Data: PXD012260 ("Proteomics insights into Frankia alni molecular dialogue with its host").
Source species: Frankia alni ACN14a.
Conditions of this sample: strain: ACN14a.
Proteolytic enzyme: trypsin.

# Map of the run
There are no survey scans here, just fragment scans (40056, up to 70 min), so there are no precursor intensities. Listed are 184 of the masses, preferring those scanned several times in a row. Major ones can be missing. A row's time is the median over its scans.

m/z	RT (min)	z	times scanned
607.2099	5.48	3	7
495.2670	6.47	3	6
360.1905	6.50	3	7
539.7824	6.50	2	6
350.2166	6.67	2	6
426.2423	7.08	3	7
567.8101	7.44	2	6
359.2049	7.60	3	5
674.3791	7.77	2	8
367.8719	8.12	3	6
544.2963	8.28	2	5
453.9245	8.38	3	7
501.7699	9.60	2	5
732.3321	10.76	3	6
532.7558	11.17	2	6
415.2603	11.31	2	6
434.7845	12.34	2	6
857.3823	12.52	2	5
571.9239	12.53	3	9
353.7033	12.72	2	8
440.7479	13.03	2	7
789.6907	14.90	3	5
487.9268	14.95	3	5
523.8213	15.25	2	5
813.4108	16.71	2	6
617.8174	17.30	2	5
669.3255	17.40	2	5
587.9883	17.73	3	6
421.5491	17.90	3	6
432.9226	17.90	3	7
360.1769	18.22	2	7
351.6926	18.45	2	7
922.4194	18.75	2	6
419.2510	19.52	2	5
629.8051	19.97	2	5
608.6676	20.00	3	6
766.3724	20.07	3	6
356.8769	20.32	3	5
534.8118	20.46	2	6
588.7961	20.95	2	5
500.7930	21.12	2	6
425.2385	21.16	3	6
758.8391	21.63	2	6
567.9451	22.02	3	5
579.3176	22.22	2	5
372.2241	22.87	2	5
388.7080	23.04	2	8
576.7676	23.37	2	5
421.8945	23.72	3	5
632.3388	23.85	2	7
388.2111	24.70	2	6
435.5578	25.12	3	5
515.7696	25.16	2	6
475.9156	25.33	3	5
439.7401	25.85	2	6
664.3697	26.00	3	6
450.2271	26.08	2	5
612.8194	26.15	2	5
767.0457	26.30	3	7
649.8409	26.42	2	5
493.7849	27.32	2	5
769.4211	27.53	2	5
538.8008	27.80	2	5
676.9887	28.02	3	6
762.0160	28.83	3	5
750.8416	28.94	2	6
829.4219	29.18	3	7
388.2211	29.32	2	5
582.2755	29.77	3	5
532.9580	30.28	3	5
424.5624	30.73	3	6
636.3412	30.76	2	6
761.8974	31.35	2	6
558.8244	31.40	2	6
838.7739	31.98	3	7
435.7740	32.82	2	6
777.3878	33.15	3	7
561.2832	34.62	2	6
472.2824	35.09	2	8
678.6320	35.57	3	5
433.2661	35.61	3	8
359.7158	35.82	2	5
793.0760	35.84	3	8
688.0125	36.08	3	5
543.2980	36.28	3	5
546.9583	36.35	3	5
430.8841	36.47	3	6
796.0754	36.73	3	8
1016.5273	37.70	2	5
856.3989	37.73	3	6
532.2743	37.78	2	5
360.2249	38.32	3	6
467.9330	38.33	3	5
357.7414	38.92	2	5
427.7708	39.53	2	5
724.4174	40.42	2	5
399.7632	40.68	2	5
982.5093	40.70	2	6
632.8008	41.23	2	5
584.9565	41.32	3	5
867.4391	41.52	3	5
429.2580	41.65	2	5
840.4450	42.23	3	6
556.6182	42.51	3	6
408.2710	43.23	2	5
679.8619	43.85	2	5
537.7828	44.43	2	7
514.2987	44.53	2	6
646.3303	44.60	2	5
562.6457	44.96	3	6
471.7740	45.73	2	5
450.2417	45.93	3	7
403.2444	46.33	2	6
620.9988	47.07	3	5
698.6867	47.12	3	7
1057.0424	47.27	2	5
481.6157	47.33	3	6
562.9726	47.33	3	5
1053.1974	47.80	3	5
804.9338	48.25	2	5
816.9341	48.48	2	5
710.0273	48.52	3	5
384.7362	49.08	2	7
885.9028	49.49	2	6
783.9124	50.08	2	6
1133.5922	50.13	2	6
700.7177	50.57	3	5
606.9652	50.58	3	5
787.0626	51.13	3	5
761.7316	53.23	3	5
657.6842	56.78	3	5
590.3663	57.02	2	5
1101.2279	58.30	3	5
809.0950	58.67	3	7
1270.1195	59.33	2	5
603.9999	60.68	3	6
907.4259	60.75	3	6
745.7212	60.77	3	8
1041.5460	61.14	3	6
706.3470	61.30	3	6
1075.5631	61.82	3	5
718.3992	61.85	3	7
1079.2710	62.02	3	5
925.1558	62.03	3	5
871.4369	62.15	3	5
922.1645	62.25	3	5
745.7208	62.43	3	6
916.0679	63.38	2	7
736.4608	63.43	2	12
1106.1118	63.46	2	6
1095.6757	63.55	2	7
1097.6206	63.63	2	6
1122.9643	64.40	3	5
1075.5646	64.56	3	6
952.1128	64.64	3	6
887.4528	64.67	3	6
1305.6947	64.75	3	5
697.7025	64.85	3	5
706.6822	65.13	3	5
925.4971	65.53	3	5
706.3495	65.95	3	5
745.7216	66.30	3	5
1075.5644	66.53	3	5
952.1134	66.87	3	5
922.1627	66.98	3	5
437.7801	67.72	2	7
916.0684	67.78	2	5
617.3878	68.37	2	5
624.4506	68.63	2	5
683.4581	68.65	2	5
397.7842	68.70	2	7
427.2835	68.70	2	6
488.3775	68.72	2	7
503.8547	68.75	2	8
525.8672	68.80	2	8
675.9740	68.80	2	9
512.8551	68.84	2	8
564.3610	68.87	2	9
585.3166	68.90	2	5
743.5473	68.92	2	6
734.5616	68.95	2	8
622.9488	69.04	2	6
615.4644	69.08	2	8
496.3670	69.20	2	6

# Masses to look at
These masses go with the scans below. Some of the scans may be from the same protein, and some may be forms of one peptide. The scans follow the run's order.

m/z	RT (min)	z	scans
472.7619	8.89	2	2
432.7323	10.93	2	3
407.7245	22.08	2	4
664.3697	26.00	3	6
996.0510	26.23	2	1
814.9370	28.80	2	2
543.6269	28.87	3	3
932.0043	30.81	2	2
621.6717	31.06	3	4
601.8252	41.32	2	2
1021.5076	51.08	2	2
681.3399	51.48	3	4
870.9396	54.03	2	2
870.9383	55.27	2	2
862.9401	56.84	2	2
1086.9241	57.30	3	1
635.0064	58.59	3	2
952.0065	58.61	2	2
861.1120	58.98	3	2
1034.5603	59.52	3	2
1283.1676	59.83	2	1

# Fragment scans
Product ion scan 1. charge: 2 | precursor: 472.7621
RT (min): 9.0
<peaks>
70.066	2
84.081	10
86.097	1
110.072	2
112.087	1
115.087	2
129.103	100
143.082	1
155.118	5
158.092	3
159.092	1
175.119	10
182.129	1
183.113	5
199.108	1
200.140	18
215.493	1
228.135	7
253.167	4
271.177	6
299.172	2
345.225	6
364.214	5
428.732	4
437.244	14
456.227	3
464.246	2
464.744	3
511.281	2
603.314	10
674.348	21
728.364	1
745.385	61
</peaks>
What each peak is:
- 745.385: y7
- 674.348: y6
- 200.140: b2
- 437.244: y8++
- 175.119: y1
- 603.314: y5
- 84.081: imm. K-NH3
- 345.225: y3
- 271.177: b3
- 183.113: b2-NH3
- 253.167: b3-H2O
- 428.732: y8-NH3++
- 158.092: y1-NH3
- 464.246: parent-NH3++
- 115.087: internal-AA-CO
- 112.087: imm. R-NH3
- 728.364: y7-NH3
- 182.129: b2-H2O
- 143.082: internal-AA
- 86.097: imm. L/I
Proposed peptides:
1. AKAAEEGLR	99%

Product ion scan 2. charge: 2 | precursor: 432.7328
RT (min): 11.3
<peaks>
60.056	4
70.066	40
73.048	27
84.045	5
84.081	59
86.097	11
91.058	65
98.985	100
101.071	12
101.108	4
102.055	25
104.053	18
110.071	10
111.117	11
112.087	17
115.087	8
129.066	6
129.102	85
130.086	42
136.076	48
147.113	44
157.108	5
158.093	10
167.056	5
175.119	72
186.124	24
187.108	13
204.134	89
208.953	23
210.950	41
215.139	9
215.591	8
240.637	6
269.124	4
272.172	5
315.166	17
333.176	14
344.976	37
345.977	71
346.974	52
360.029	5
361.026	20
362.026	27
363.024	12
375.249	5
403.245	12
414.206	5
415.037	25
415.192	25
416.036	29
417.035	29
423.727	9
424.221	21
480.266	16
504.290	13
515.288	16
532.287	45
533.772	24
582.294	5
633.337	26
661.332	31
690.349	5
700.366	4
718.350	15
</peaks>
What each peak is:
- 204.134: y2
- 129.102: y1-H2O
- 84.081: imm. K-NH3
- 532.287: b4
- 147.113: y1
- 130.086: y1-NH3
- 661.332: b5
- 633.337: a5
- 102.055: imm. E
- 186.124: y2-H2O
- 424.221: parent-NH3++
- 315.166: y3-H2O
- 112.087: imm. R-NH3
- 718.350: b6
- 333.176: y3
- 187.108: y2-NH3
- 504.290: a4
- 403.245: b3
- 423.727: parent-H2O++
- 84.045: imm. E-H2O
- 375.249: a3
- 690.349: y6-H2O
- 101.108: imm. K
Proposed peptides:
1. RVFEEGK	99%

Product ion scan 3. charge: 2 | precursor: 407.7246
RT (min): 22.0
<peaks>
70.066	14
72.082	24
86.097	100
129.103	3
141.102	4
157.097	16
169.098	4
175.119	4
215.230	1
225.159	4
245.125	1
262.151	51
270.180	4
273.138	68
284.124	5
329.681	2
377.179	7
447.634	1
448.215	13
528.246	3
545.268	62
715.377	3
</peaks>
What each peak is:
- 86.097: imm. L/I
- 273.138: y5++
- 545.268: y5
- 262.151: y2
- 72.082: imm. V
- 157.097: b2
- 70.066: imm. P
- 448.215: y4
- 377.179: y3
- 284.124: internal-PAD
- 141.102: internal-PA-CO
- 270.180: b3
- 175.119: y1
- 169.098: internal-PA
- 715.377: y7
- 528.246: y5-NH3
- 129.103: a2
- 329.681: y6++
- 245.125: y2-NH3
Proposed peptides:
1. VGLPADSR	99%

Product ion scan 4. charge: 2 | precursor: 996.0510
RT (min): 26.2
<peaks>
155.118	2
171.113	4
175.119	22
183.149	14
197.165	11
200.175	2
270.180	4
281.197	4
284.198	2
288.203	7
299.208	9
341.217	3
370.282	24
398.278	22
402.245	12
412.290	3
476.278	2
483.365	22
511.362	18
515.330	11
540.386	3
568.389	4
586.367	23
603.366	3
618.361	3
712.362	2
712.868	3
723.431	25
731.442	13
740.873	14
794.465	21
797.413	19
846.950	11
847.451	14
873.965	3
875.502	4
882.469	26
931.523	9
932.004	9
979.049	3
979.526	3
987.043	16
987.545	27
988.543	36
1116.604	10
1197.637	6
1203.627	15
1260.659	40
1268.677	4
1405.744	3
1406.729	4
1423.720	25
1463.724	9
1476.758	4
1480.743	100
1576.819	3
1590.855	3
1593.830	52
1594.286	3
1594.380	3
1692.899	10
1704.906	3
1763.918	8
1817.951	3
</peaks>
What each peak is:
- 1480.743: y14
- 1593.830: y15
- 1260.659: y12
- 988.543: y9
- 987.545: parent-NH3++
- 882.469: y17++
- 723.431: y6
- 1423.720: y13
- 370.282: a4
- 586.367: y5
- 483.365: a5
- 398.278: b4
- 175.119: y1
- 794.465: y7
- 797.413: y15++
- 511.362: b5
- 987.043: parent-H2O++
- 1203.627: y11
- 847.451: y16++ M+1
- 740.873: y14++
- 731.442: b7
- 402.245: y3
- 515.330: y4
- 846.950: y16++
- 1116.604: y10
- 1692.899: y16
- 931.523: y8
- 299.208: b3
- 932.004: y18++
- 1463.724: y14-NH3
- 1763.918: y17
- 288.203: y2
- 1197.637: b12
- 875.502: b9
- 281.197: b3-H2O
- 270.180: internal-VAV
- 1268.677: b13
- 171.113: internal-VA
- 1476.758: b15
- 1405.744: b14
- 712.868: y13++ M+1
- 341.217: internal-LNL
- 200.175: a2
- 284.198: internal-AVI
- 712.362: y13++
Proposed peptides:
1. KVAVIGYGSQGHAHALNLR	99%

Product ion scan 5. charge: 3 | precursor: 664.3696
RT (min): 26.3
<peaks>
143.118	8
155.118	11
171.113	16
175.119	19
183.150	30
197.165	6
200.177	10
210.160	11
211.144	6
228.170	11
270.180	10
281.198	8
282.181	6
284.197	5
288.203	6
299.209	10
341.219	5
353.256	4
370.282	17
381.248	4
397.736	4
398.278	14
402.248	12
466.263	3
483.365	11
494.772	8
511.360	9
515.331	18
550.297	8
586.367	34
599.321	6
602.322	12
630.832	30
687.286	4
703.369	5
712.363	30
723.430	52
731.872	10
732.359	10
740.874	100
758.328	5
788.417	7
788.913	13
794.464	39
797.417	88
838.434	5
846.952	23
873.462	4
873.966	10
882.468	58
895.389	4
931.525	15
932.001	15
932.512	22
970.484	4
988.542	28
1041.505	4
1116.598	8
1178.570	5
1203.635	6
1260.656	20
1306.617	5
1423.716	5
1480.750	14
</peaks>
The same neutral mass as scan 4, in a different charge state and at about the same time. The peaks in common include that scan's y13, y13++, y14, y14++, y15++, y16++, y17++ and y18++.
What each peak is:
- 740.874: y14++
- 797.417: y15++
- 882.468: y17++
- 723.430: y6
- 794.464: y7
- 586.367: y5
- 630.832: y12++
- 712.363: y13++
- 988.542: y9
- 846.952: y16++
- 1260.656: y12
- 175.119: y1
- 515.331: y4
- 370.282: a4
- 171.113: internal-VA
- 932.001: y18++
- 931.525: y8
- 1480.750: y14
- 398.278: b4
- 788.913: y15-NH3++
- 602.322: y11++
- 402.248: y3
- 483.365: a5
- 210.160: b2-H2O
- 228.170: b2
- 270.180: internal-VAV
- 731.872: y14-H2O++
- 732.359: y14-NH3++
- 200.177: a2
- 299.209: b3
- 873.966: y17-NH3++
- 511.360: b5
- 1116.598: y10
- 550.297: y10-NH3++
- 494.772: y9++
- 143.118: internal-VA-CO
- 281.198: b3-H2O
- 788.417: y15-H2O++
- 599.321: b12++
- 1203.635: y11
- 288.203: y2
- 211.144: b2-NH3
- 282.181: b3-NH3
- 341.219: internal-LNL
- 838.434: y16-NH3++
- 1423.716: y13
- 284.197: internal-AVI
- 703.369: b14++
- 873.462: y17-H2O++
- 397.736: y7++
- 381.248: b4-NH3
- 466.263: y8++
Proposed peptides:
1. KVAVIGYGSQGHAHALNLR	99%

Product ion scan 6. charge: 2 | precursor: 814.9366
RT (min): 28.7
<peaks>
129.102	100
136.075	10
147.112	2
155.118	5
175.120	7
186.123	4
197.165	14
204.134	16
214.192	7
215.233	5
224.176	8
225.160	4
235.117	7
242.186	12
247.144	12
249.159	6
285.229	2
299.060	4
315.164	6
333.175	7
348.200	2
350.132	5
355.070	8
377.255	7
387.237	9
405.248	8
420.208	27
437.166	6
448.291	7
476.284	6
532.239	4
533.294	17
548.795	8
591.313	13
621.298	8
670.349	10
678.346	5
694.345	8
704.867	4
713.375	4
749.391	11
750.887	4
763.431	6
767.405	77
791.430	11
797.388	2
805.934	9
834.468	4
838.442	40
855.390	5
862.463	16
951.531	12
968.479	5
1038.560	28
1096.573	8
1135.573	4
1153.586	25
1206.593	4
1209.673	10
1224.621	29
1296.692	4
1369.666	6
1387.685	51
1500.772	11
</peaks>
What each peak is:
- 129.102: y1-H2O
- 767.405: y7
- 1387.685: y13
- 838.442: y8
- 1224.621: y12
- 1038.560: y10
- 420.208: y4
- 1153.586: y11
- 533.294: y5
- 204.134: y2
- 862.463: b8
- 591.313: b5
- 242.186: b2
- 951.531: y9
- 791.430: b7
- 749.391: y7-H2O
- 1500.772: y14
- 670.349: y6
- 1209.673: b11
- 136.075: imm. Y
- 387.237: b3-H2O
- 805.934: parent-H2O++
- 405.248: b3
- 1096.573: b10
- 621.298: internal-PHLSEG
- 694.345: y13++
- 224.176: b2-H2O
- 548.795: b10++
- 377.255: a3
- 214.192: a2
- 333.175: y3
- 448.291: a4
- 235.117: internal-PH
- 763.431: a7
- 315.164: y3-H2O
- 1369.666: y13-H2O
- 437.166: internal-YADS
- 476.284: b4
- 350.132: internal-YAD
- 678.346: b6
- 225.160: b2-NH3
- 750.887: y14++
- 1296.692: b12
- 186.123: y2-H2O
- 834.468: a8
- 704.867: b13-NH3++
- 1135.573: y11-H2O
- 713.375: b13++
- 348.200: internal-PHL
- 147.112: y1
Proposed peptides:
1. KIYADSIAPHLSEGK	99%

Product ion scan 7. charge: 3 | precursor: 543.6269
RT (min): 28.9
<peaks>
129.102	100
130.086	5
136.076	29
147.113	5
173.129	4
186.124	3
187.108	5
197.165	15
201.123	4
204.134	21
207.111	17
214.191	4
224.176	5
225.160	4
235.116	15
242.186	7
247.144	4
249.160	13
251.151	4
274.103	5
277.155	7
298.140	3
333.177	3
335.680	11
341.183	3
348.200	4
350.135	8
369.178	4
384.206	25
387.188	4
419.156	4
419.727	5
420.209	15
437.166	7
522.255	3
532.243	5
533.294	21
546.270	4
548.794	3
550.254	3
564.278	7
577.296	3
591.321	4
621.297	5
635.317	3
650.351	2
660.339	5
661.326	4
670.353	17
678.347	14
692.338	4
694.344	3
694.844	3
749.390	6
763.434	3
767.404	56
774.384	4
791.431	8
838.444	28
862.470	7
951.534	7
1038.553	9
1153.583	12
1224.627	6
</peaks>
Same neutral mass as scan 6, in a different charge state and at about the same time. Recurring here: scan 6's y6, y7, y8, y9, y10, y11, y12 and y13++.
What each peak is:
- 129.102: y1-H2O
- 767.404: y7
- 136.076: imm. Y
- 838.444: y8
- 384.206: y7++
- 204.134: y2
- 533.294: y5
- 670.353: y6
- 420.209: y4
- 678.347: b6
- 249.160: internal-IY-CO
- 1153.583: y11
- 335.680: y6++
- 1038.553: y10
- 350.135: internal-YAD
- 791.431: b7
- 564.278: internal-PHLSE
- 242.186: b2
- 277.155: internal-IY
- 951.534: y9
- 437.166: internal-YADS
- 862.470: b8
- 1224.627: y12
- 749.390: y7-H2O
- 147.113: y1
- 187.108: y2-NH3
- 621.297: internal-PHLSEG
- 660.339: b6-H2O
- 274.103: internal-ADS
- 130.086: y1-NH3
- 419.727: y8++
- 224.176: b2-H2O
- 201.123: internal-SI
- 387.188: internal-ADSI
- 661.326: b6-NH3
- 214.191: a2
- 348.200: internal-PHL
- 225.160: b2-NH3
- 173.129: internal-SI-CO
- 251.151: internal-HL
- 186.124: y2-H2O
- 577.296: y11++
- 694.844: y13++ M+1
- 548.794: b10++
- 694.344: y13++
- 763.434: a7
- 333.177: y3
- 650.351: a6
Proposed peptides:
1. KIYADSIAPHLSEGK	99%

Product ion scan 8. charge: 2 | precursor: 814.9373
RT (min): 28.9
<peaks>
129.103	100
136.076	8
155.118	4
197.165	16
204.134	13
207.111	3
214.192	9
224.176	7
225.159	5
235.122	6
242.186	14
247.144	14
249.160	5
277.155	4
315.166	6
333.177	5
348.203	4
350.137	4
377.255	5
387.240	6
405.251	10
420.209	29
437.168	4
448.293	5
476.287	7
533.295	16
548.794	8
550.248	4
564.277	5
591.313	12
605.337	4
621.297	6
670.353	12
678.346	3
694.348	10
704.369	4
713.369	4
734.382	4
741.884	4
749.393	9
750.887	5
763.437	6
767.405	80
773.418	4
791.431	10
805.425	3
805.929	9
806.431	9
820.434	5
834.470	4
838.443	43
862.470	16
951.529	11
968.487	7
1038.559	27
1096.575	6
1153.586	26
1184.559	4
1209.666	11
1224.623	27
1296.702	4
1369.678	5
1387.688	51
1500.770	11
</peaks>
Same neutral mass as scan 7, at another charge and at about the same time. Recurring here: scan 7's y6, y7, y8, y9, y10, y11, y12 and y13++.
What each peak is:
- 129.103: y1-H2O
- 767.405: y7
- 1387.688: y13
- 838.443: y8
- 420.209: y4
- 1038.559: y10
- 1224.623: y12
- 1153.586: y11
- 533.295: y5
- 862.470: b8
- 242.186: b2
- 204.134: y2
- 670.353: y6
- 591.313: b5
- 951.529: y9
- 1209.666: b11
- 1500.770: y14
- 791.431: b7
- 405.251: b3
- 694.348: y13++
- 806.431: parent-NH3++
- 214.192: a2
- 749.393: y7-H2O
- 805.929: parent-H2O++
- 548.794: b10++
- 136.076: imm. Y
- 476.287: b4
- 224.176: b2-H2O
- 1096.575: b10
- 315.166: y3-H2O
- 235.122: internal-PH
- 387.240: b3-H2O
- 763.437: a7
- 621.297: internal-PHLSEG
- 1369.678: y13-H2O
- 448.293: a4
- 750.887: y14++
- 377.255: a3
- 225.159: b2-NH3
- 249.160: internal-IY-CO
- 333.177: y3
- 820.434: y8-H2O
- 564.277: internal-PHLSE
- 350.137: internal-YAD
- 348.203: internal-PHL
- 713.369: b13++
- 277.155: internal-IY
- 437.168: internal-YADS
- 741.884: b14++
- 773.418: b7-H2O
- 605.337: b11++
- 704.369: b13-H2O++
- 834.470: a8
- 1296.702: b12
- 678.346: b6
Proposed peptides:
1. KIYADSIAPHLSEGK	99%

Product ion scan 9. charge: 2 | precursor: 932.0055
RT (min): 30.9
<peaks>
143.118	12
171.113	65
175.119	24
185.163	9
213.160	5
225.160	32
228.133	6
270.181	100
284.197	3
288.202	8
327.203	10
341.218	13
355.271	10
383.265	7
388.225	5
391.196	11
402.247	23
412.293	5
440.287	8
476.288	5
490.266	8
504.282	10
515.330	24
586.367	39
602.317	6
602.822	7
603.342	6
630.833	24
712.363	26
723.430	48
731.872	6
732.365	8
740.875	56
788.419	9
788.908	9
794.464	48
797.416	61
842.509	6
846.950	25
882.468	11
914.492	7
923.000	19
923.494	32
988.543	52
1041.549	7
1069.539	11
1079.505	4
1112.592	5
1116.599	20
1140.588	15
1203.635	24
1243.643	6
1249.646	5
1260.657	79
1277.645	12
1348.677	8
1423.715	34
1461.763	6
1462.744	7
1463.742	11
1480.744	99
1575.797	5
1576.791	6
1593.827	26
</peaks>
Compared with scan 5, this peptide measures about 128.09 Da lighter. Recurring here: that scan's y12++, y13, y13++, y14, y14++, y15++, y16++ and y17++. Moved by the same mass: that scan's b3 to 171.113 (b2 here), b4 to 270.181 (b3 here), b5 to 383.265 (b4 here).
What each peak is:
- 270.181: b3
- 1480.744: y14
- 1260.657: y12
- 171.113: b2
- 797.416: y15++
- 740.875: y14++
- 988.543: y9
- 794.464: y7
- 723.430: y6
- 586.367: y5
- 1423.715: y13
- 923.494: parent-NH3++
- 1593.827: y15
- 712.363: y13++
- 846.950: y16++
- 1203.635: y11
- 175.119: y1
- 515.330: y4
- 630.833: y12++
- 402.247: y3
- 1116.599: y10
- 923.000: parent-H2O++
- 1140.588: b12
- 341.218: internal-LNL
- 143.118: a2
- 1277.645: b13
- 882.468: y17++
- 391.196: internal-IGYG
- 1069.539: b11
- 1463.742: y14-H2O M+1
- 355.271: a4
- 788.908: y15-NH3++
- 185.163: internal-VI-CO
- 288.202: y2
- 1348.677: b14
- 732.365: y14-NH3++
- 440.287: b5
- 914.492: y8-NH3
- 1041.549: a11
- 602.822: y11++ M+1
- 383.265: b4
- 1462.744: y14-H2O
- 731.872: y14-H2O++
- 1576.791: y15-NH3
- 602.317: y11++
- 228.133: internal-LN
- 1461.763: b15
- 412.293: a5
- 213.160: internal-VI
- 1112.592: a12
- 1575.797: b16
- 1249.646: a13
- 284.197: internal-AVI
Proposed peptides:
1. VAVIGYGSQGHAHALNLR	99%

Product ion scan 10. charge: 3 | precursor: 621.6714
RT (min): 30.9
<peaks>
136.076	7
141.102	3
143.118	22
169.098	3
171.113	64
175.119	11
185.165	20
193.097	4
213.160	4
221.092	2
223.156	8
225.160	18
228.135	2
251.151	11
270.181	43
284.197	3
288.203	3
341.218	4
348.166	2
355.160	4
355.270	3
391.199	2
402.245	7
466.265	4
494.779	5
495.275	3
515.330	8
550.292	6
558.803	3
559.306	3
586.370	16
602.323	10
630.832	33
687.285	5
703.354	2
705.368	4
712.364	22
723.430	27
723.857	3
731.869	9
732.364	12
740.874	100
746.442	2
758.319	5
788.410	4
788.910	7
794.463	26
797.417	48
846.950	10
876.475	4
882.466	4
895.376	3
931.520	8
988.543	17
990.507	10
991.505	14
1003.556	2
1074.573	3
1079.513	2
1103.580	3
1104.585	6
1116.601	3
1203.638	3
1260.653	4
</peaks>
Same neutral mass as scan 9, in a different charge state and at about the same time. The peaks in common include scan 9's y11++, y12, y12++, y13++, y14++, y15++, y16++ and y17++.
What each peak is:
- 740.874: y14++
- 171.113: b2
- 797.417: y15++
- 270.181: b3
- 630.832: y12++
- 723.430: y6
- 794.463: y7
- 143.118: a2
- 712.364: y13++
- 185.165: internal-VI-CO
- 988.543: y9
- 586.370: y5
- 732.364: y14-NH3++
- 175.119: y1
- 602.323: y11++
- 846.950: y16++
- 731.869: y14-H2O++
- 515.330: y4
- 931.520: y8
- 788.910: y15-NH3++
- 136.076: imm. Y
- 402.245: y3
- 550.292: y10-NH3++
- 494.779: y9++
- 1260.653: y12
- 466.265: y8++
- 193.097: internal-GY-CO
- 341.218: internal-LNL
- 882.466: y17++
- 213.160: internal-VI
- 788.410: b16++
- 288.203: y2
- 1116.601: y10
- 559.306: y10++ M+1
- 284.197: internal-AVI
- 558.803: y10++
- 1203.638: y11
- 228.135: internal-LN
- 221.092: internal-GY
- 703.354: y13-H2O++
- 391.199: internal-IGYG
Proposed peptides:
1. VAVIGYGSQGHAHALNLR	99%

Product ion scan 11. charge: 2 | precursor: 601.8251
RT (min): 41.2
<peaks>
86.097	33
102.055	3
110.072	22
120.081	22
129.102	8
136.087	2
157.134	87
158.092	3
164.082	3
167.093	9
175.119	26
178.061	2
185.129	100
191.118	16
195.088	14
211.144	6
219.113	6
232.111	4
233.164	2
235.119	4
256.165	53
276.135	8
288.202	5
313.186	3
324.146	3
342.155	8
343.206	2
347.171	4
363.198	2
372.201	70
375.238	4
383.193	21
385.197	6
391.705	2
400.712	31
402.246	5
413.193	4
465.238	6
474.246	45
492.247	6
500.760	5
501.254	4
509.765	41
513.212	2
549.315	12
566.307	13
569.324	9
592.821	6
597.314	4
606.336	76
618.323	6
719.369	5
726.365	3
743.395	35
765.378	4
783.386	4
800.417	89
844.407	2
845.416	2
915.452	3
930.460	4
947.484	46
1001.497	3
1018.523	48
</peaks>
What each peak is:
- 185.129: b2
- 800.417: y7
- 157.134: a2
- 606.336: y5
- 372.201: y6++
- 256.165: b3
- 1018.523: y9
- 947.484: y8
- 474.246: y8++
- 509.765: y9++
- 743.395: y6
- 86.097: imm. L/I
- 400.712: y7++
- 175.119: y1
- 120.081: imm. F
- 110.072: imm. H
- 191.118: internal-AF-CO
- 195.088: internal-GH
- 566.307: y10++
- 549.315: y4
- 167.093: internal-GH-CO
- 342.155: internal-FGH
- 276.135: internal-AFG
- 219.113: internal-AF
- 592.821: parent-H2O++
- 402.246: y3
- 288.202: y2
- 413.193: internal-AFGH
- 597.314: b6
- 501.254: y9-NH3++
- 930.460: y8-NH3
- 158.092: y1-NH3
- 1001.497: y9-NH3
- 726.365: y6-NH3
- 915.452: b9
Proposed peptides:
1. ALAFGHGFNIR	99%

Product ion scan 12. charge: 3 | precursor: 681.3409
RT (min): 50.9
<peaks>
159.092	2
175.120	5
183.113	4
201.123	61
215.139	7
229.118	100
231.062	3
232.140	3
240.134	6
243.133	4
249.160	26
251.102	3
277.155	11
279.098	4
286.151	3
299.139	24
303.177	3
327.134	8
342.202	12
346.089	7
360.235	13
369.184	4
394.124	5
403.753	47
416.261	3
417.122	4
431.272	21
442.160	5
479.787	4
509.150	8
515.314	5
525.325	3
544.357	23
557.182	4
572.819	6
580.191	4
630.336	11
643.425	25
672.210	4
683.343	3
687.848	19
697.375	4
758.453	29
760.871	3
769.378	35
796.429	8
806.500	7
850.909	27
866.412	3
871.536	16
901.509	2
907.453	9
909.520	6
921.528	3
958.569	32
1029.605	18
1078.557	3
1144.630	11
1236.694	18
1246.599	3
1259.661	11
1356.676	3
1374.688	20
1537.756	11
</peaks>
What each peak is:
- 229.118: b2
- 201.123: a2
- 769.378: y14++
- 958.569: y9
- 758.453: y7
- 850.909: y15++
- 249.160: internal-IY-CO
- 643.425: y6
- 299.139: internal-YY-CO
- 544.357: y5
- 431.272: y4
- 1374.688: y13
- 687.848: y13++
- 1029.605: y10
- 871.536: y8
- 360.235: y3
- 342.202: b3
- 1144.630: y11
- 1537.756: y14
- 277.155: internal-IY
- 1259.661: y12
- 630.336: y12++
- 907.453: y16++
- 509.150: internal-YDDD
- 327.134: internal-YY
- 346.089: internal-DDD
- 215.139: internal-EI-CO
- 572.819: y11++
- 442.160: internal-YYD
- 394.124: internal-YDD
- 279.098: internal-YD
- 243.133: internal-EI
- 417.122: internal-DDDA
- 479.787: y9++
- 231.062: internal-DD
- 251.102: internal-YD-CO
- 760.871: y14-NH3++
- 1356.676: y13-H2O
Proposed peptides:
1. VEIYYDDDASLDVLAGRK	99%

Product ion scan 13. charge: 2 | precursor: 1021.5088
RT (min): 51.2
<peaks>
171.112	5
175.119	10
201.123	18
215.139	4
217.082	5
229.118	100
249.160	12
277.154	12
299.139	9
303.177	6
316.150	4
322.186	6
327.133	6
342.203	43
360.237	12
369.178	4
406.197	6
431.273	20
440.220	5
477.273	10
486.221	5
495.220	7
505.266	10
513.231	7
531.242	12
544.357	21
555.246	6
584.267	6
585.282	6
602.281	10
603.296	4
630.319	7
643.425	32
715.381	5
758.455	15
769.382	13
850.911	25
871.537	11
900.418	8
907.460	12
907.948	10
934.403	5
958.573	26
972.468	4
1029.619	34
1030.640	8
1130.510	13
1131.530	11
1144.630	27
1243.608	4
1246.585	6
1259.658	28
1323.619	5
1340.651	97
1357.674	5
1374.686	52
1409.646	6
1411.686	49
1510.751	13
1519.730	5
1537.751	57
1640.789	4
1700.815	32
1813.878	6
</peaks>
The same neutral mass as scan 12, at another charge and at about the same time. Shared peaks include scan 12's y9, y11, y12, y13, y14, y14++, y15++ and y16++.
What each peak is:
- 229.118: b2
- 1537.751: y14
- 1374.686: y13
- 342.203: b3
- 643.425: y6
- 1700.815: y15
- 1259.658: y12
- 1144.630: y11
- 958.573: y9
- 850.911: y15++
- 544.357: y5
- 431.273: y4
- 201.123: a2
- 758.455: y7
- 769.382: y14++
- 249.160: internal-IY-CO
- 360.237: y3
- 277.154: internal-IY
- 907.460: y16++
- 871.537: y8
- 505.266: b4
- 477.273: a4
- 299.139: internal-YY-CO
- 555.246: internal-IYYD
- 406.197: internal-EIY
- 327.133: internal-YY
- 440.220: internal-IYY
- 1519.730: y14-H2O
- 316.150: internal-SLD
Proposed peptides:
1. VEIYYDDDASLDVLAGRK	99%
Probably co-isolated: VAGSSEVAPITETAYNEFR (2+, m/z 1021.00): b2 171.112, y1 175.119, y2 322.186, b6 531.242, y7 900.418, y9 1130.510, y11 1340.651, y12 1411.686, y13 1510.751

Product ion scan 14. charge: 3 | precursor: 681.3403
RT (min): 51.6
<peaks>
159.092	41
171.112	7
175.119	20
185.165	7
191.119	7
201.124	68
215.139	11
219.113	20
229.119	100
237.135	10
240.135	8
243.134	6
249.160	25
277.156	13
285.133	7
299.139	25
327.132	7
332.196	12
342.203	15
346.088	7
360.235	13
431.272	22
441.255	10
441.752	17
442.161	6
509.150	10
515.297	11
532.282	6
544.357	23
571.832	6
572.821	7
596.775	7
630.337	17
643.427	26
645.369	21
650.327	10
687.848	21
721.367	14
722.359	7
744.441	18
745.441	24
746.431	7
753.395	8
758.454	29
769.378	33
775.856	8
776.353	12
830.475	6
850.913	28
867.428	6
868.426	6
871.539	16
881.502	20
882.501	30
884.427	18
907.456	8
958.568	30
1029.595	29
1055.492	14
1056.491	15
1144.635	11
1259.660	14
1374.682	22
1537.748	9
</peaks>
Same precursor as scan 12. Shared peaks include that scan's y12, y12++, y13, y13++, y14, y14++, y15++ and y16++.
What each peak is:
- 229.119: b2
- 201.124: a2
- 769.378: y14++
- 958.568: y9
- 758.454: y7
- 850.913: y15++
- 643.427: y6
- 249.160: internal-IY-CO
- 299.139: internal-YY-CO
- 544.357: y5
- 431.272: y4
- 1374.682: y13
- 687.848: y13++
- 630.337: y12++
- 871.539: y8
- 342.203: b3
- 1259.660: y12
- 277.156: internal-IY
- 360.235: y3
- 1144.635: y11
- 215.139: internal-EI-CO
- 509.150: internal-YDDD
- 1537.748: y14
- 907.456: y16++
- 327.132: internal-YY
- 346.088: internal-DDD
- 572.821: y11++
- 243.134: internal-EI
- 442.161: internal-YYD
Proposed peptides:
1. VEIYYDDDASLDVLAGRK	99%

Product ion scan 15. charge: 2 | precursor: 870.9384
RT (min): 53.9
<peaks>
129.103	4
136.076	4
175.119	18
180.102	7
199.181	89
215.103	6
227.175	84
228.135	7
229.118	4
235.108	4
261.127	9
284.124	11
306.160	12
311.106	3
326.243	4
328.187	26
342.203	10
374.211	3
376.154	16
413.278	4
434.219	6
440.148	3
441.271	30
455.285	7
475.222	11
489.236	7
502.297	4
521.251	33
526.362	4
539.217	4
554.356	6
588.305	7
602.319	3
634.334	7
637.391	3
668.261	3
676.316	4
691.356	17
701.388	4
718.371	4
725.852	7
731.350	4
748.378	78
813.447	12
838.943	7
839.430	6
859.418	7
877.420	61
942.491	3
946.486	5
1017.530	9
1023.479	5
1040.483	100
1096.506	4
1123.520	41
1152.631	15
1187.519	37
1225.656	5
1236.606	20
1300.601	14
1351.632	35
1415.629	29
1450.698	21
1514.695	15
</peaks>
What each peak is:
- 1040.483: y9
- 199.181: a2
- 227.175: b2
- 748.378: y7
- 877.420: y8
- 1123.520: y10-CH4SO
- 1187.519: y10
- 1351.632: y12-CH4SO
- 521.251: y4
- 441.271: b4
- 1415.629: y12
- 328.187: internal-IVD
- 1450.698: y13-CH4SO
- 1236.606: y11-CH4SO
- 175.119: y1
- 691.356: y6
- 376.154: internal-DLM[Oxidation]
- 1514.695: y13
- 1300.601: y11
- 306.160: y2
- 475.222: internal-VDLM[Oxidation]
- 261.127: internal-LM[Oxidation]
- 634.334: y5
- 838.943: parent-CH4SO++
- 228.135: internal-GGI
- 215.103: internal-VD
- 434.219: y3
- 554.356: b5
- 413.278: a4
- 539.217: internal-DLM[Oxidation]Y
- 326.243: b3
- 229.118: internal-DL
- 136.076: imm. Y
- 526.362: a5
- 701.388: b6
- 731.350: y7-NH3
- 311.106: internal-M[Oxidation]Y
- 440.148: internal-M[Oxidation]YE
- 637.391: b6-CH4SO
Proposed peptides:
1. LIVDLM[Oxidation]YEGGISQMR	99%

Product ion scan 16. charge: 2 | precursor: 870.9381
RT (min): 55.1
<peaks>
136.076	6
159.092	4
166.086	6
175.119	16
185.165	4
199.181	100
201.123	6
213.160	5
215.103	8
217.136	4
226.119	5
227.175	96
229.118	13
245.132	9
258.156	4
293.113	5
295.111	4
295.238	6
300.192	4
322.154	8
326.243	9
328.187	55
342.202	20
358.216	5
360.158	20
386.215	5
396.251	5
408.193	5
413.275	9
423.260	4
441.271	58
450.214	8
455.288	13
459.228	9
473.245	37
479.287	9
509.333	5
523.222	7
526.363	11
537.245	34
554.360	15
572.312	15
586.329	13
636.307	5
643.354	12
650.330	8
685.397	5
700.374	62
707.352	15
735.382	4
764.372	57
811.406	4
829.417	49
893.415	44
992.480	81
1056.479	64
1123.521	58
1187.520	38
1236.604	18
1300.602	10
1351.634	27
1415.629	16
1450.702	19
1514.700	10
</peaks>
Same precursor as scan 15. A modification may sit on another residue here, which would move the fragments between the two sites. Shared peaks include scan 15's b3, b4, b5, y1, y10, y11, y12 and y13.
What each peak is:
- 199.181: a2
- 227.175: b2
- 992.480: y9-CH4SO
- 1056.479: y9
- 700.374: y7-CH4SO
- 441.271: b4
- 1123.521: y10-CH4SO
- 764.372: y7
- 328.187: internal-IVD
- 829.417: y8-CH4SO
- 893.415: y8
- 1187.520: y10
- 473.245: y4-CH4SO
- 537.245: y4
- 1351.634: y12-CH4SO
- 360.158: internal-DLM
- 1450.702: y13-CH4SO
- 1236.604: y11-CH4SO
- 1415.629: y12
- 175.119: y1
- 707.352: y6
- 554.360: b5
- 229.118: internal-DL
- 586.329: y5-CH4SO
- 643.354: y6-CH4SO
- 526.363: a5
- 1300.602: y11
- 1514.700: y13
- 326.243: b3
- 413.275: a4
- 245.132: internal-LM
- 459.228: internal-VDLM
- 450.214: y3
- 322.154: y2
- 215.103: internal-VD
- 650.330: y5
- 523.222: internal-DLMY
- 201.123: internal-IS
- 136.076: imm. Y
- 685.397: b6
- 408.193: internal-LMY
- 213.160: internal-IV
- 386.215: y3-CH4SO
- 293.113: internal-YE
- 217.136: internal-LM-CO
- 185.165: internal-IV-CO
- 258.156: y2-CH4SO
- 423.260: b4-H2O
- 295.111: internal-MY
Proposed peptides:
1. LIVDLMYEGGISQM[Oxidation]R	99%

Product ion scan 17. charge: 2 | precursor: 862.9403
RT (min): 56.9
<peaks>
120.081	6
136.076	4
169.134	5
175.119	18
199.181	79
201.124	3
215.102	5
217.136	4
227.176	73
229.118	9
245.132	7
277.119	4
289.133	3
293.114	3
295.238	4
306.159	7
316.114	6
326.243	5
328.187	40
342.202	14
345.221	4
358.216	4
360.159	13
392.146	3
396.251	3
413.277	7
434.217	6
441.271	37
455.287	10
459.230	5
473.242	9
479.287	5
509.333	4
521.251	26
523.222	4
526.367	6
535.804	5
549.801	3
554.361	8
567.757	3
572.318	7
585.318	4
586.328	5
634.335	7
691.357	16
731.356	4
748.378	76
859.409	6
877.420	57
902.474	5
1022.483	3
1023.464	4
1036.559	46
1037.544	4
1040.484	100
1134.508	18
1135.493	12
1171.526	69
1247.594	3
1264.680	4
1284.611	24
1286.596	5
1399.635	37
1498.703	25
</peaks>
Compared with scan 16, the neutral mass is about 16.00 Da lighter. The peaks in common include that scan's b2, b3, b4, b5 and y1. Shifted by that mass: scan 16's y2 to 306.159, y3 to 434.217, y4 to 521.251, y5 to 634.335, y6 to 691.357.
What each peak is:
- 1040.484: y9
- 199.181: a2
- 748.378: y7
- 227.176: b2
- 1171.526: y10
- 877.420: y8
- 328.187: internal-IVD
- 441.271: b4
- 1399.635: y12
- 521.251: y4
- 1498.703: y13
- 1284.611: y11
- 175.119: y1
- 691.357: y6
- 360.159: internal-DLM
- 229.118: internal-DL
- 554.361: b5
- 306.159: y2
- 413.277: a4
- 634.335: y5
- 245.132: internal-LM
- 434.217: y3
- 859.409: y8-H2O
- 215.102: internal-VD
- 459.230: internal-VDLM
- 326.243: b3
- 1023.464: y9-NH3
- 523.222: internal-DLMY
- 731.356: y7-NH3
- 217.136: internal-LM-CO
- 136.076: imm. Y
- 293.114: internal-YE
- 289.133: y2-NH3
- 201.124: internal-IS
Proposed peptides:
1. LIVDLMYEGGISQMR	99%

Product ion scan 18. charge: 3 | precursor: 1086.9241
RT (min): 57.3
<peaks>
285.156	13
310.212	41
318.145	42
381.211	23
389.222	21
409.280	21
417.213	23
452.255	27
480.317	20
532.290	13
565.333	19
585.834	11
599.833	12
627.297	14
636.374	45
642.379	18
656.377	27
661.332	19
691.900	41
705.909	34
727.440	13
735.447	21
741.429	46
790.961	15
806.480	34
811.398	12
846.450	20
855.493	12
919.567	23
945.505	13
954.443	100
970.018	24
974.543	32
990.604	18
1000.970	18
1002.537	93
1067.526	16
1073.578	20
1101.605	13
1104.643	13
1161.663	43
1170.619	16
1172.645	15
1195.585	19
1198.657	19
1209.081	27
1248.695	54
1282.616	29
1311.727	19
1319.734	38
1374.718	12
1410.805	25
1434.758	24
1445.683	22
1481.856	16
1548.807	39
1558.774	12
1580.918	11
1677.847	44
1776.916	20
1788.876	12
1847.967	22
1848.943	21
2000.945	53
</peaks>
What each peak is:
- 1002.537: b9
- 1248.695: y13
- 741.429: b14++
- 636.374: y6
- 1677.847: y17
- 1161.663: y12
- 310.212: internal-PVL
- 1548.807: y16
- 1319.734: y14
- 806.480: y8
- 705.909: b13++
- 974.543: a9
- 452.255: y4
- 656.377: b12++
- 1410.805: b13
- 1434.758: y15
- 970.018: b18++
- 381.211: y3
- 919.567: y9
- 1847.967: y19
- 409.280: internal-VPVL
- 735.447: y7
- 846.450: b7
- 480.317: internal-PVLVA
- 1776.916: y18
- 661.332: b5
- 1198.657: b11
- 565.333: y5
- 990.604: y10
- 1481.856: b14
- 790.961: b15++
- 532.290: b4
- 1104.643: y11
- 855.493: b16++
- 599.833: b11++
- 1580.918: b15
Proposed peptides:
1. RVFEEGKGVPVLVAVENDASGNALAVALAYAK selected as M+1	98%

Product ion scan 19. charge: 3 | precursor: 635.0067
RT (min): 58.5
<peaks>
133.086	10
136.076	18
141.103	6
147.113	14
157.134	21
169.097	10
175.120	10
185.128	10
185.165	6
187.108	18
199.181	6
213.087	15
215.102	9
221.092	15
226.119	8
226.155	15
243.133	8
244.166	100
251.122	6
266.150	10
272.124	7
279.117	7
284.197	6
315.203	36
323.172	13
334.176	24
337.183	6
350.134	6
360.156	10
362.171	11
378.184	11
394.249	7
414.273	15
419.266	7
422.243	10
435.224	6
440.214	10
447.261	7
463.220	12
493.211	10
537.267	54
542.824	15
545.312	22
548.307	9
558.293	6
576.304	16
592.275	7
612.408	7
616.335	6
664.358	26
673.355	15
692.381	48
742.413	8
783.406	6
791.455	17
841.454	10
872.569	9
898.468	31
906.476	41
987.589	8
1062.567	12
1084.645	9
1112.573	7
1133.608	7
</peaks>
What each peak is:
- 244.166: y2
- 537.267: internal-PPAGVD
- 692.381: y6
- 906.476: y8
- 315.203: y3
- 898.468: b9
- 664.358: y13++
- 334.176: b3
- 545.312: y5
- 187.108: internal-VD-CO
- 136.076: imm. Y
- 791.455: y7
- 576.304: b5
- 673.355: b6
- 221.092: b2
- 414.273: y4
- 226.155: y2-H2O
- 147.113: y1
- 323.172: internal-PPAG
- 1062.567: y10
- 362.171: internal-DVF
- 378.184: internal-VFM
- 440.214: internal-PAGVD
- 169.097: internal-PA
- 266.150: internal-PPA
- 493.211: internal-DVFM
- 422.243: internal-PPAGV
- 841.454: b8
- 548.307: a5
- 215.102: internal-VD
- 226.119: internal-PAG
- 243.133: internal-IE
- 279.117: internal-FM
- 419.266: a4
- 447.261: b4
- 1112.573: b11
- 1133.608: y11
- 272.124: internal-GVD
- 141.103: internal-PA-CO
- 284.197: internal-GLI
- 251.122: internal-FM-CO
- 558.293: b5-H2O
Proposed peptides:
1. YGLIEPPAGVDVFMVAPK	99%

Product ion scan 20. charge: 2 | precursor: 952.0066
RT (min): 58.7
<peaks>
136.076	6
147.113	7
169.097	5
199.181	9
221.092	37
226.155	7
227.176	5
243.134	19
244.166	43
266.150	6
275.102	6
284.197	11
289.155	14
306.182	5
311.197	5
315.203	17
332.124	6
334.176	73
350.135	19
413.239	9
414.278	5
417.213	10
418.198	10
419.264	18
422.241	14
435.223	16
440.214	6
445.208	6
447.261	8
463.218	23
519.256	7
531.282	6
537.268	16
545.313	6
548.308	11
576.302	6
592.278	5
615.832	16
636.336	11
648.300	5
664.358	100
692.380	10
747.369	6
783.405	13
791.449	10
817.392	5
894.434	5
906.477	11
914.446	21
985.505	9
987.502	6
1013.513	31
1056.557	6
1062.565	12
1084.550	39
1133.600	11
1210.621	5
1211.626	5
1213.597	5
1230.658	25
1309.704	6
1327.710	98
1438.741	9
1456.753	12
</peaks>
The same neutral mass as scan 19, in a different charge state and at about the same time. Shared peaks include scan 19's y3, y5, y6, y7, y8, y10, y11 and y13++.
What each peak is:
- 664.358: y13++
- 1327.710: y13
- 334.176: b3
- 244.166: y2
- 221.092: b2
- 1230.658: y12
- 243.134: internal-IE
- 419.264: a4
- 315.203: y3
- 537.268: internal-PPAGVD
- 615.832: y12++
- 422.241: internal-PPAGV
- 1062.565: y10
- 1456.753: y14
- 548.308: a5
- 284.197: internal-GLI
- 1133.600: y11
- 906.477: y8
- 791.449: y7
- 692.380: y6
- 199.181: internal-LI-CO
- 413.239: internal-GLIE
- 1438.741: y14-H2O
- 447.261: b4
- 226.155: y2-H2O
- 147.113: y1
- 266.150: internal-PPA
- 440.214: internal-PAGVD
- 545.313: y5
- 576.302: b5
- 136.076: imm. Y
- 1309.704: y13-H2O
- 1211.626: b12
- 169.097: internal-PA
- 227.176: internal-LI
- 306.182: a3
Proposed peptides:
1. YGLIEPPAGVDVFMVAPK	99%

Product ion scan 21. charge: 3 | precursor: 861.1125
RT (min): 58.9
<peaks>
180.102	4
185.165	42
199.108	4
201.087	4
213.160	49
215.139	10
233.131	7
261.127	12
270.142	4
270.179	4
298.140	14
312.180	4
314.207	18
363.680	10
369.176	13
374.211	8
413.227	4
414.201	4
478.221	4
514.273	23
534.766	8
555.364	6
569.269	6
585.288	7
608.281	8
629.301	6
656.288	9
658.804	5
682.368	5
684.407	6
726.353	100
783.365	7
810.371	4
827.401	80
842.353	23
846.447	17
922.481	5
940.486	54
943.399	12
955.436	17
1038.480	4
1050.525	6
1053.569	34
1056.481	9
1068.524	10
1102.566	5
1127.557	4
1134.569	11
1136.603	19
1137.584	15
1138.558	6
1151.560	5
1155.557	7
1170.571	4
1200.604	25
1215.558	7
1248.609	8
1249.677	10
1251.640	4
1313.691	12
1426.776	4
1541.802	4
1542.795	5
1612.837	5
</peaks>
What each peak is:
- 726.353: y6
- 827.401: y7
- 940.486: y8
- 213.160: b2
- 185.165: a2
- 1053.569: y9
- 1200.604: y10
- 514.273: y4
- 1136.603: y10-CH4SO
- 314.207: b3
- 298.140: internal-PAE
- 369.176: internal-PAEA
- 1313.691: y11
- 261.127: internal-IM[Oxidation]
- 1134.569: y21++
- 215.139: internal-LT
- 363.680: y6++
- 374.211: internal-IIM[Oxidation]
- 1155.557: b12
- 233.131: internal-IM[Oxidation]-CO
- 629.301: y5
- 1050.525: y19++
- 1102.566: y21-CH4SO++
- 1542.795: y13 M+1
- 1612.837: y14
- 922.481: y8-H2O
- 413.227: y3
- 810.371: y7-NH3
- 1541.802: y13
- 199.108: internal-TP
- 414.201: y7++
- 1127.557: a12
- 312.180: y2
- 1426.776: y12
- 201.087: internal-AE
Proposed peptides:
1. VLTPAEASAEADIIM[Oxidation]LLTPDTTHR	99%

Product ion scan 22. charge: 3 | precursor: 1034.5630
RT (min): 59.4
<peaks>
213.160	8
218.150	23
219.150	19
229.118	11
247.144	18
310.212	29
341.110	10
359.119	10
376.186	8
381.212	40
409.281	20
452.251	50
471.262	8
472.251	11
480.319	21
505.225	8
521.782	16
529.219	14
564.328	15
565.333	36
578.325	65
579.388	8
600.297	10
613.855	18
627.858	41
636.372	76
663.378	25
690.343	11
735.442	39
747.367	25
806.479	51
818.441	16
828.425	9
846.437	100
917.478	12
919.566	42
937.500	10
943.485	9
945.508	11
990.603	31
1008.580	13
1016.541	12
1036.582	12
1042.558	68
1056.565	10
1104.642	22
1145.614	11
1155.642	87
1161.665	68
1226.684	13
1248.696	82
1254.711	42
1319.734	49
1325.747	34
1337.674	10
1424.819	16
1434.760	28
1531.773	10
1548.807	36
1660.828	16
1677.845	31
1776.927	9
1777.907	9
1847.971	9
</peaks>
What each peak is:
- 846.437: b8
- 1155.642: b11
- 1248.696: y13
- 636.372: y6
- 1161.665: y12
- 1042.558: b10
- 578.325: b11++
- 806.479: y8
- 452.251: y4
- 1319.734: y14
- 919.566: y9
- 1254.711: b12
- 627.858: b12++
- 381.212: y3
- 735.442: y7
- 1548.807: y16
- 565.333: y5
- 1325.747: b13
- 990.603: y10
- 1677.845: y17
- 310.212: internal-PVL
- 1434.760: y15
- 663.378: b13++
- 747.367: b7
- 218.150: y2
- 1104.642: y11
- 480.319: internal-PVLVA
- 409.281: internal-VPVL
- 219.150: a2
- 247.144: b2
- 1424.819: b14
- 818.441: a8
- 1660.828: y17-NH3
- 521.782: b10++
- 690.343: b6
- 472.251: b9++
- 229.118: internal-VE
- 341.110: internal-END-H2O
- 1531.773: y16-NH3
- 359.119: internal-END
- 1776.927: y18
- 828.425: b8-H2O
- 943.485: b9
- 213.160: internal-VL
- 579.388: internal-PVLVAV
- 505.225: b4
- 376.186: b3
Proposed peptides:
1. VFEEGKGVPVLVAVENDASGNALAVALAYAK	90%

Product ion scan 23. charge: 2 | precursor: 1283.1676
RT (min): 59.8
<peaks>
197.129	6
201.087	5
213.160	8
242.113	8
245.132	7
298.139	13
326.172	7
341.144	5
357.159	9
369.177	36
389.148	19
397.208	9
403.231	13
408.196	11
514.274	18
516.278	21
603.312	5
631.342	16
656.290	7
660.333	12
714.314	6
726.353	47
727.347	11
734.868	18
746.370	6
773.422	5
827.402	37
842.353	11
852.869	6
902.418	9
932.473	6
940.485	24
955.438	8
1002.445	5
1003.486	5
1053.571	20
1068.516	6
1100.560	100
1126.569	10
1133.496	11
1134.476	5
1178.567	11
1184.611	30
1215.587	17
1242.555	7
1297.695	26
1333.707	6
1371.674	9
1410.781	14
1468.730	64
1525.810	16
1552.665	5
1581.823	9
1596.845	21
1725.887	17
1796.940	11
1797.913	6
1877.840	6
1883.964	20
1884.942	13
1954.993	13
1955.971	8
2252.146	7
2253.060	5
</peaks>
Relative to scan 21, this peptide measures about 16.00 Da lighter. Shared peaks include scan 21's b2, y4, y6, y7, y8 and y9. Shifted by that mass: that scan's y10 to 1184.611, y11 to 1297.695, y12 to 1410.781, y13 to 1525.810, y14 to 1596.845.
What each peak is:
- 726.353: y6
- 827.402: y7
- 369.177: internal-PAEA
- 1184.611: y10
- 1297.695: y11
- 940.485: y8
- 1596.845: y14
- 1883.964: y17
- 1053.571: y9
- 514.274: y4
- 1725.887: y15
- 1525.810: y13
- 1410.781: y12
- 1954.993: y18
- 298.139: internal-PAE
- 1796.940: y16
- 1126.569: y21++
- 213.160: b2
- 2252.146: y21
Proposed peptides:
1. VLTPAEASAEADIIMLLTPDTTHR	99%

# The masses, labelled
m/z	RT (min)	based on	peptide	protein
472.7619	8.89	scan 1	AKAAEEGLR	ilvC
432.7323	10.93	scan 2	RVFEEGK	ilvC
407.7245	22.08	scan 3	VGLPADSR	ilvC
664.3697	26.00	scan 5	KVAVIGYGSQGHAHALNLR	ilvC
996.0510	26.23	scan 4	KVAVIGYGSQGHAHALNLR	ilvC
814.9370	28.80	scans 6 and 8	KIYADSIAPHLSEGK	ilvC
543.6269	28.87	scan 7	KIYADSIAPHLSEGK	ilvC
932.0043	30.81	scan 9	VAVIGYGSQGHAHALNLR	ilvC
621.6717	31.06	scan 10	VAVIGYGSQGHAHALNLR	ilvC
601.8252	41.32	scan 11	ALAFGHGFNIR	ilvC
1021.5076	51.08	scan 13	VEIYYDDDASLDVLAGRK	ilvC
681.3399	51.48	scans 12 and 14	VEIYYDDDASLDVLAGRK	ilvC
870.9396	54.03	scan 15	LIVDLM[Oxidation]YEGGISQMR	ilvC
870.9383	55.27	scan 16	LIVDLMYEGGISQM[Oxidation]R	ilvC
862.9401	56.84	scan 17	LIVDLMYEGGISQMR	ilvC
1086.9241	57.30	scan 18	RVFEEGKGVPVLVAVENDASGNALAVALAYAK selected as M+1	ilvC
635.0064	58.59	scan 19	YGLIEPPAGVDVFMVAPK	ilvC
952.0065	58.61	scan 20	YGLIEPPAGVDVFMVAPK	ilvC
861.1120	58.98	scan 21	VLTPAEASAEADIIM[Oxidation]LLTPDTTHR	ilvC
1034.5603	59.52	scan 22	VFEEGKGVPVLVAVENDASGNALAVALAYAK	ilvC
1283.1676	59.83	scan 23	VLTPAEASAEADIIMLLTPDTTHR	ilvC

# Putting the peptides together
- Scans 1, 2, 3, 4, 5, 6, 7, 8, 9, 10, 11, 12, 13, 14, 15, 16, 17, 18, 19, 20, 21, 22 and 23: 13 peptides of Ketol-acid reductoisomerase (NADP(+)) (ilvC, Q0RDI8). These scans cover residues 2-37, 45-52, 55-131, 139-170 and 234-248 of its 330 residues.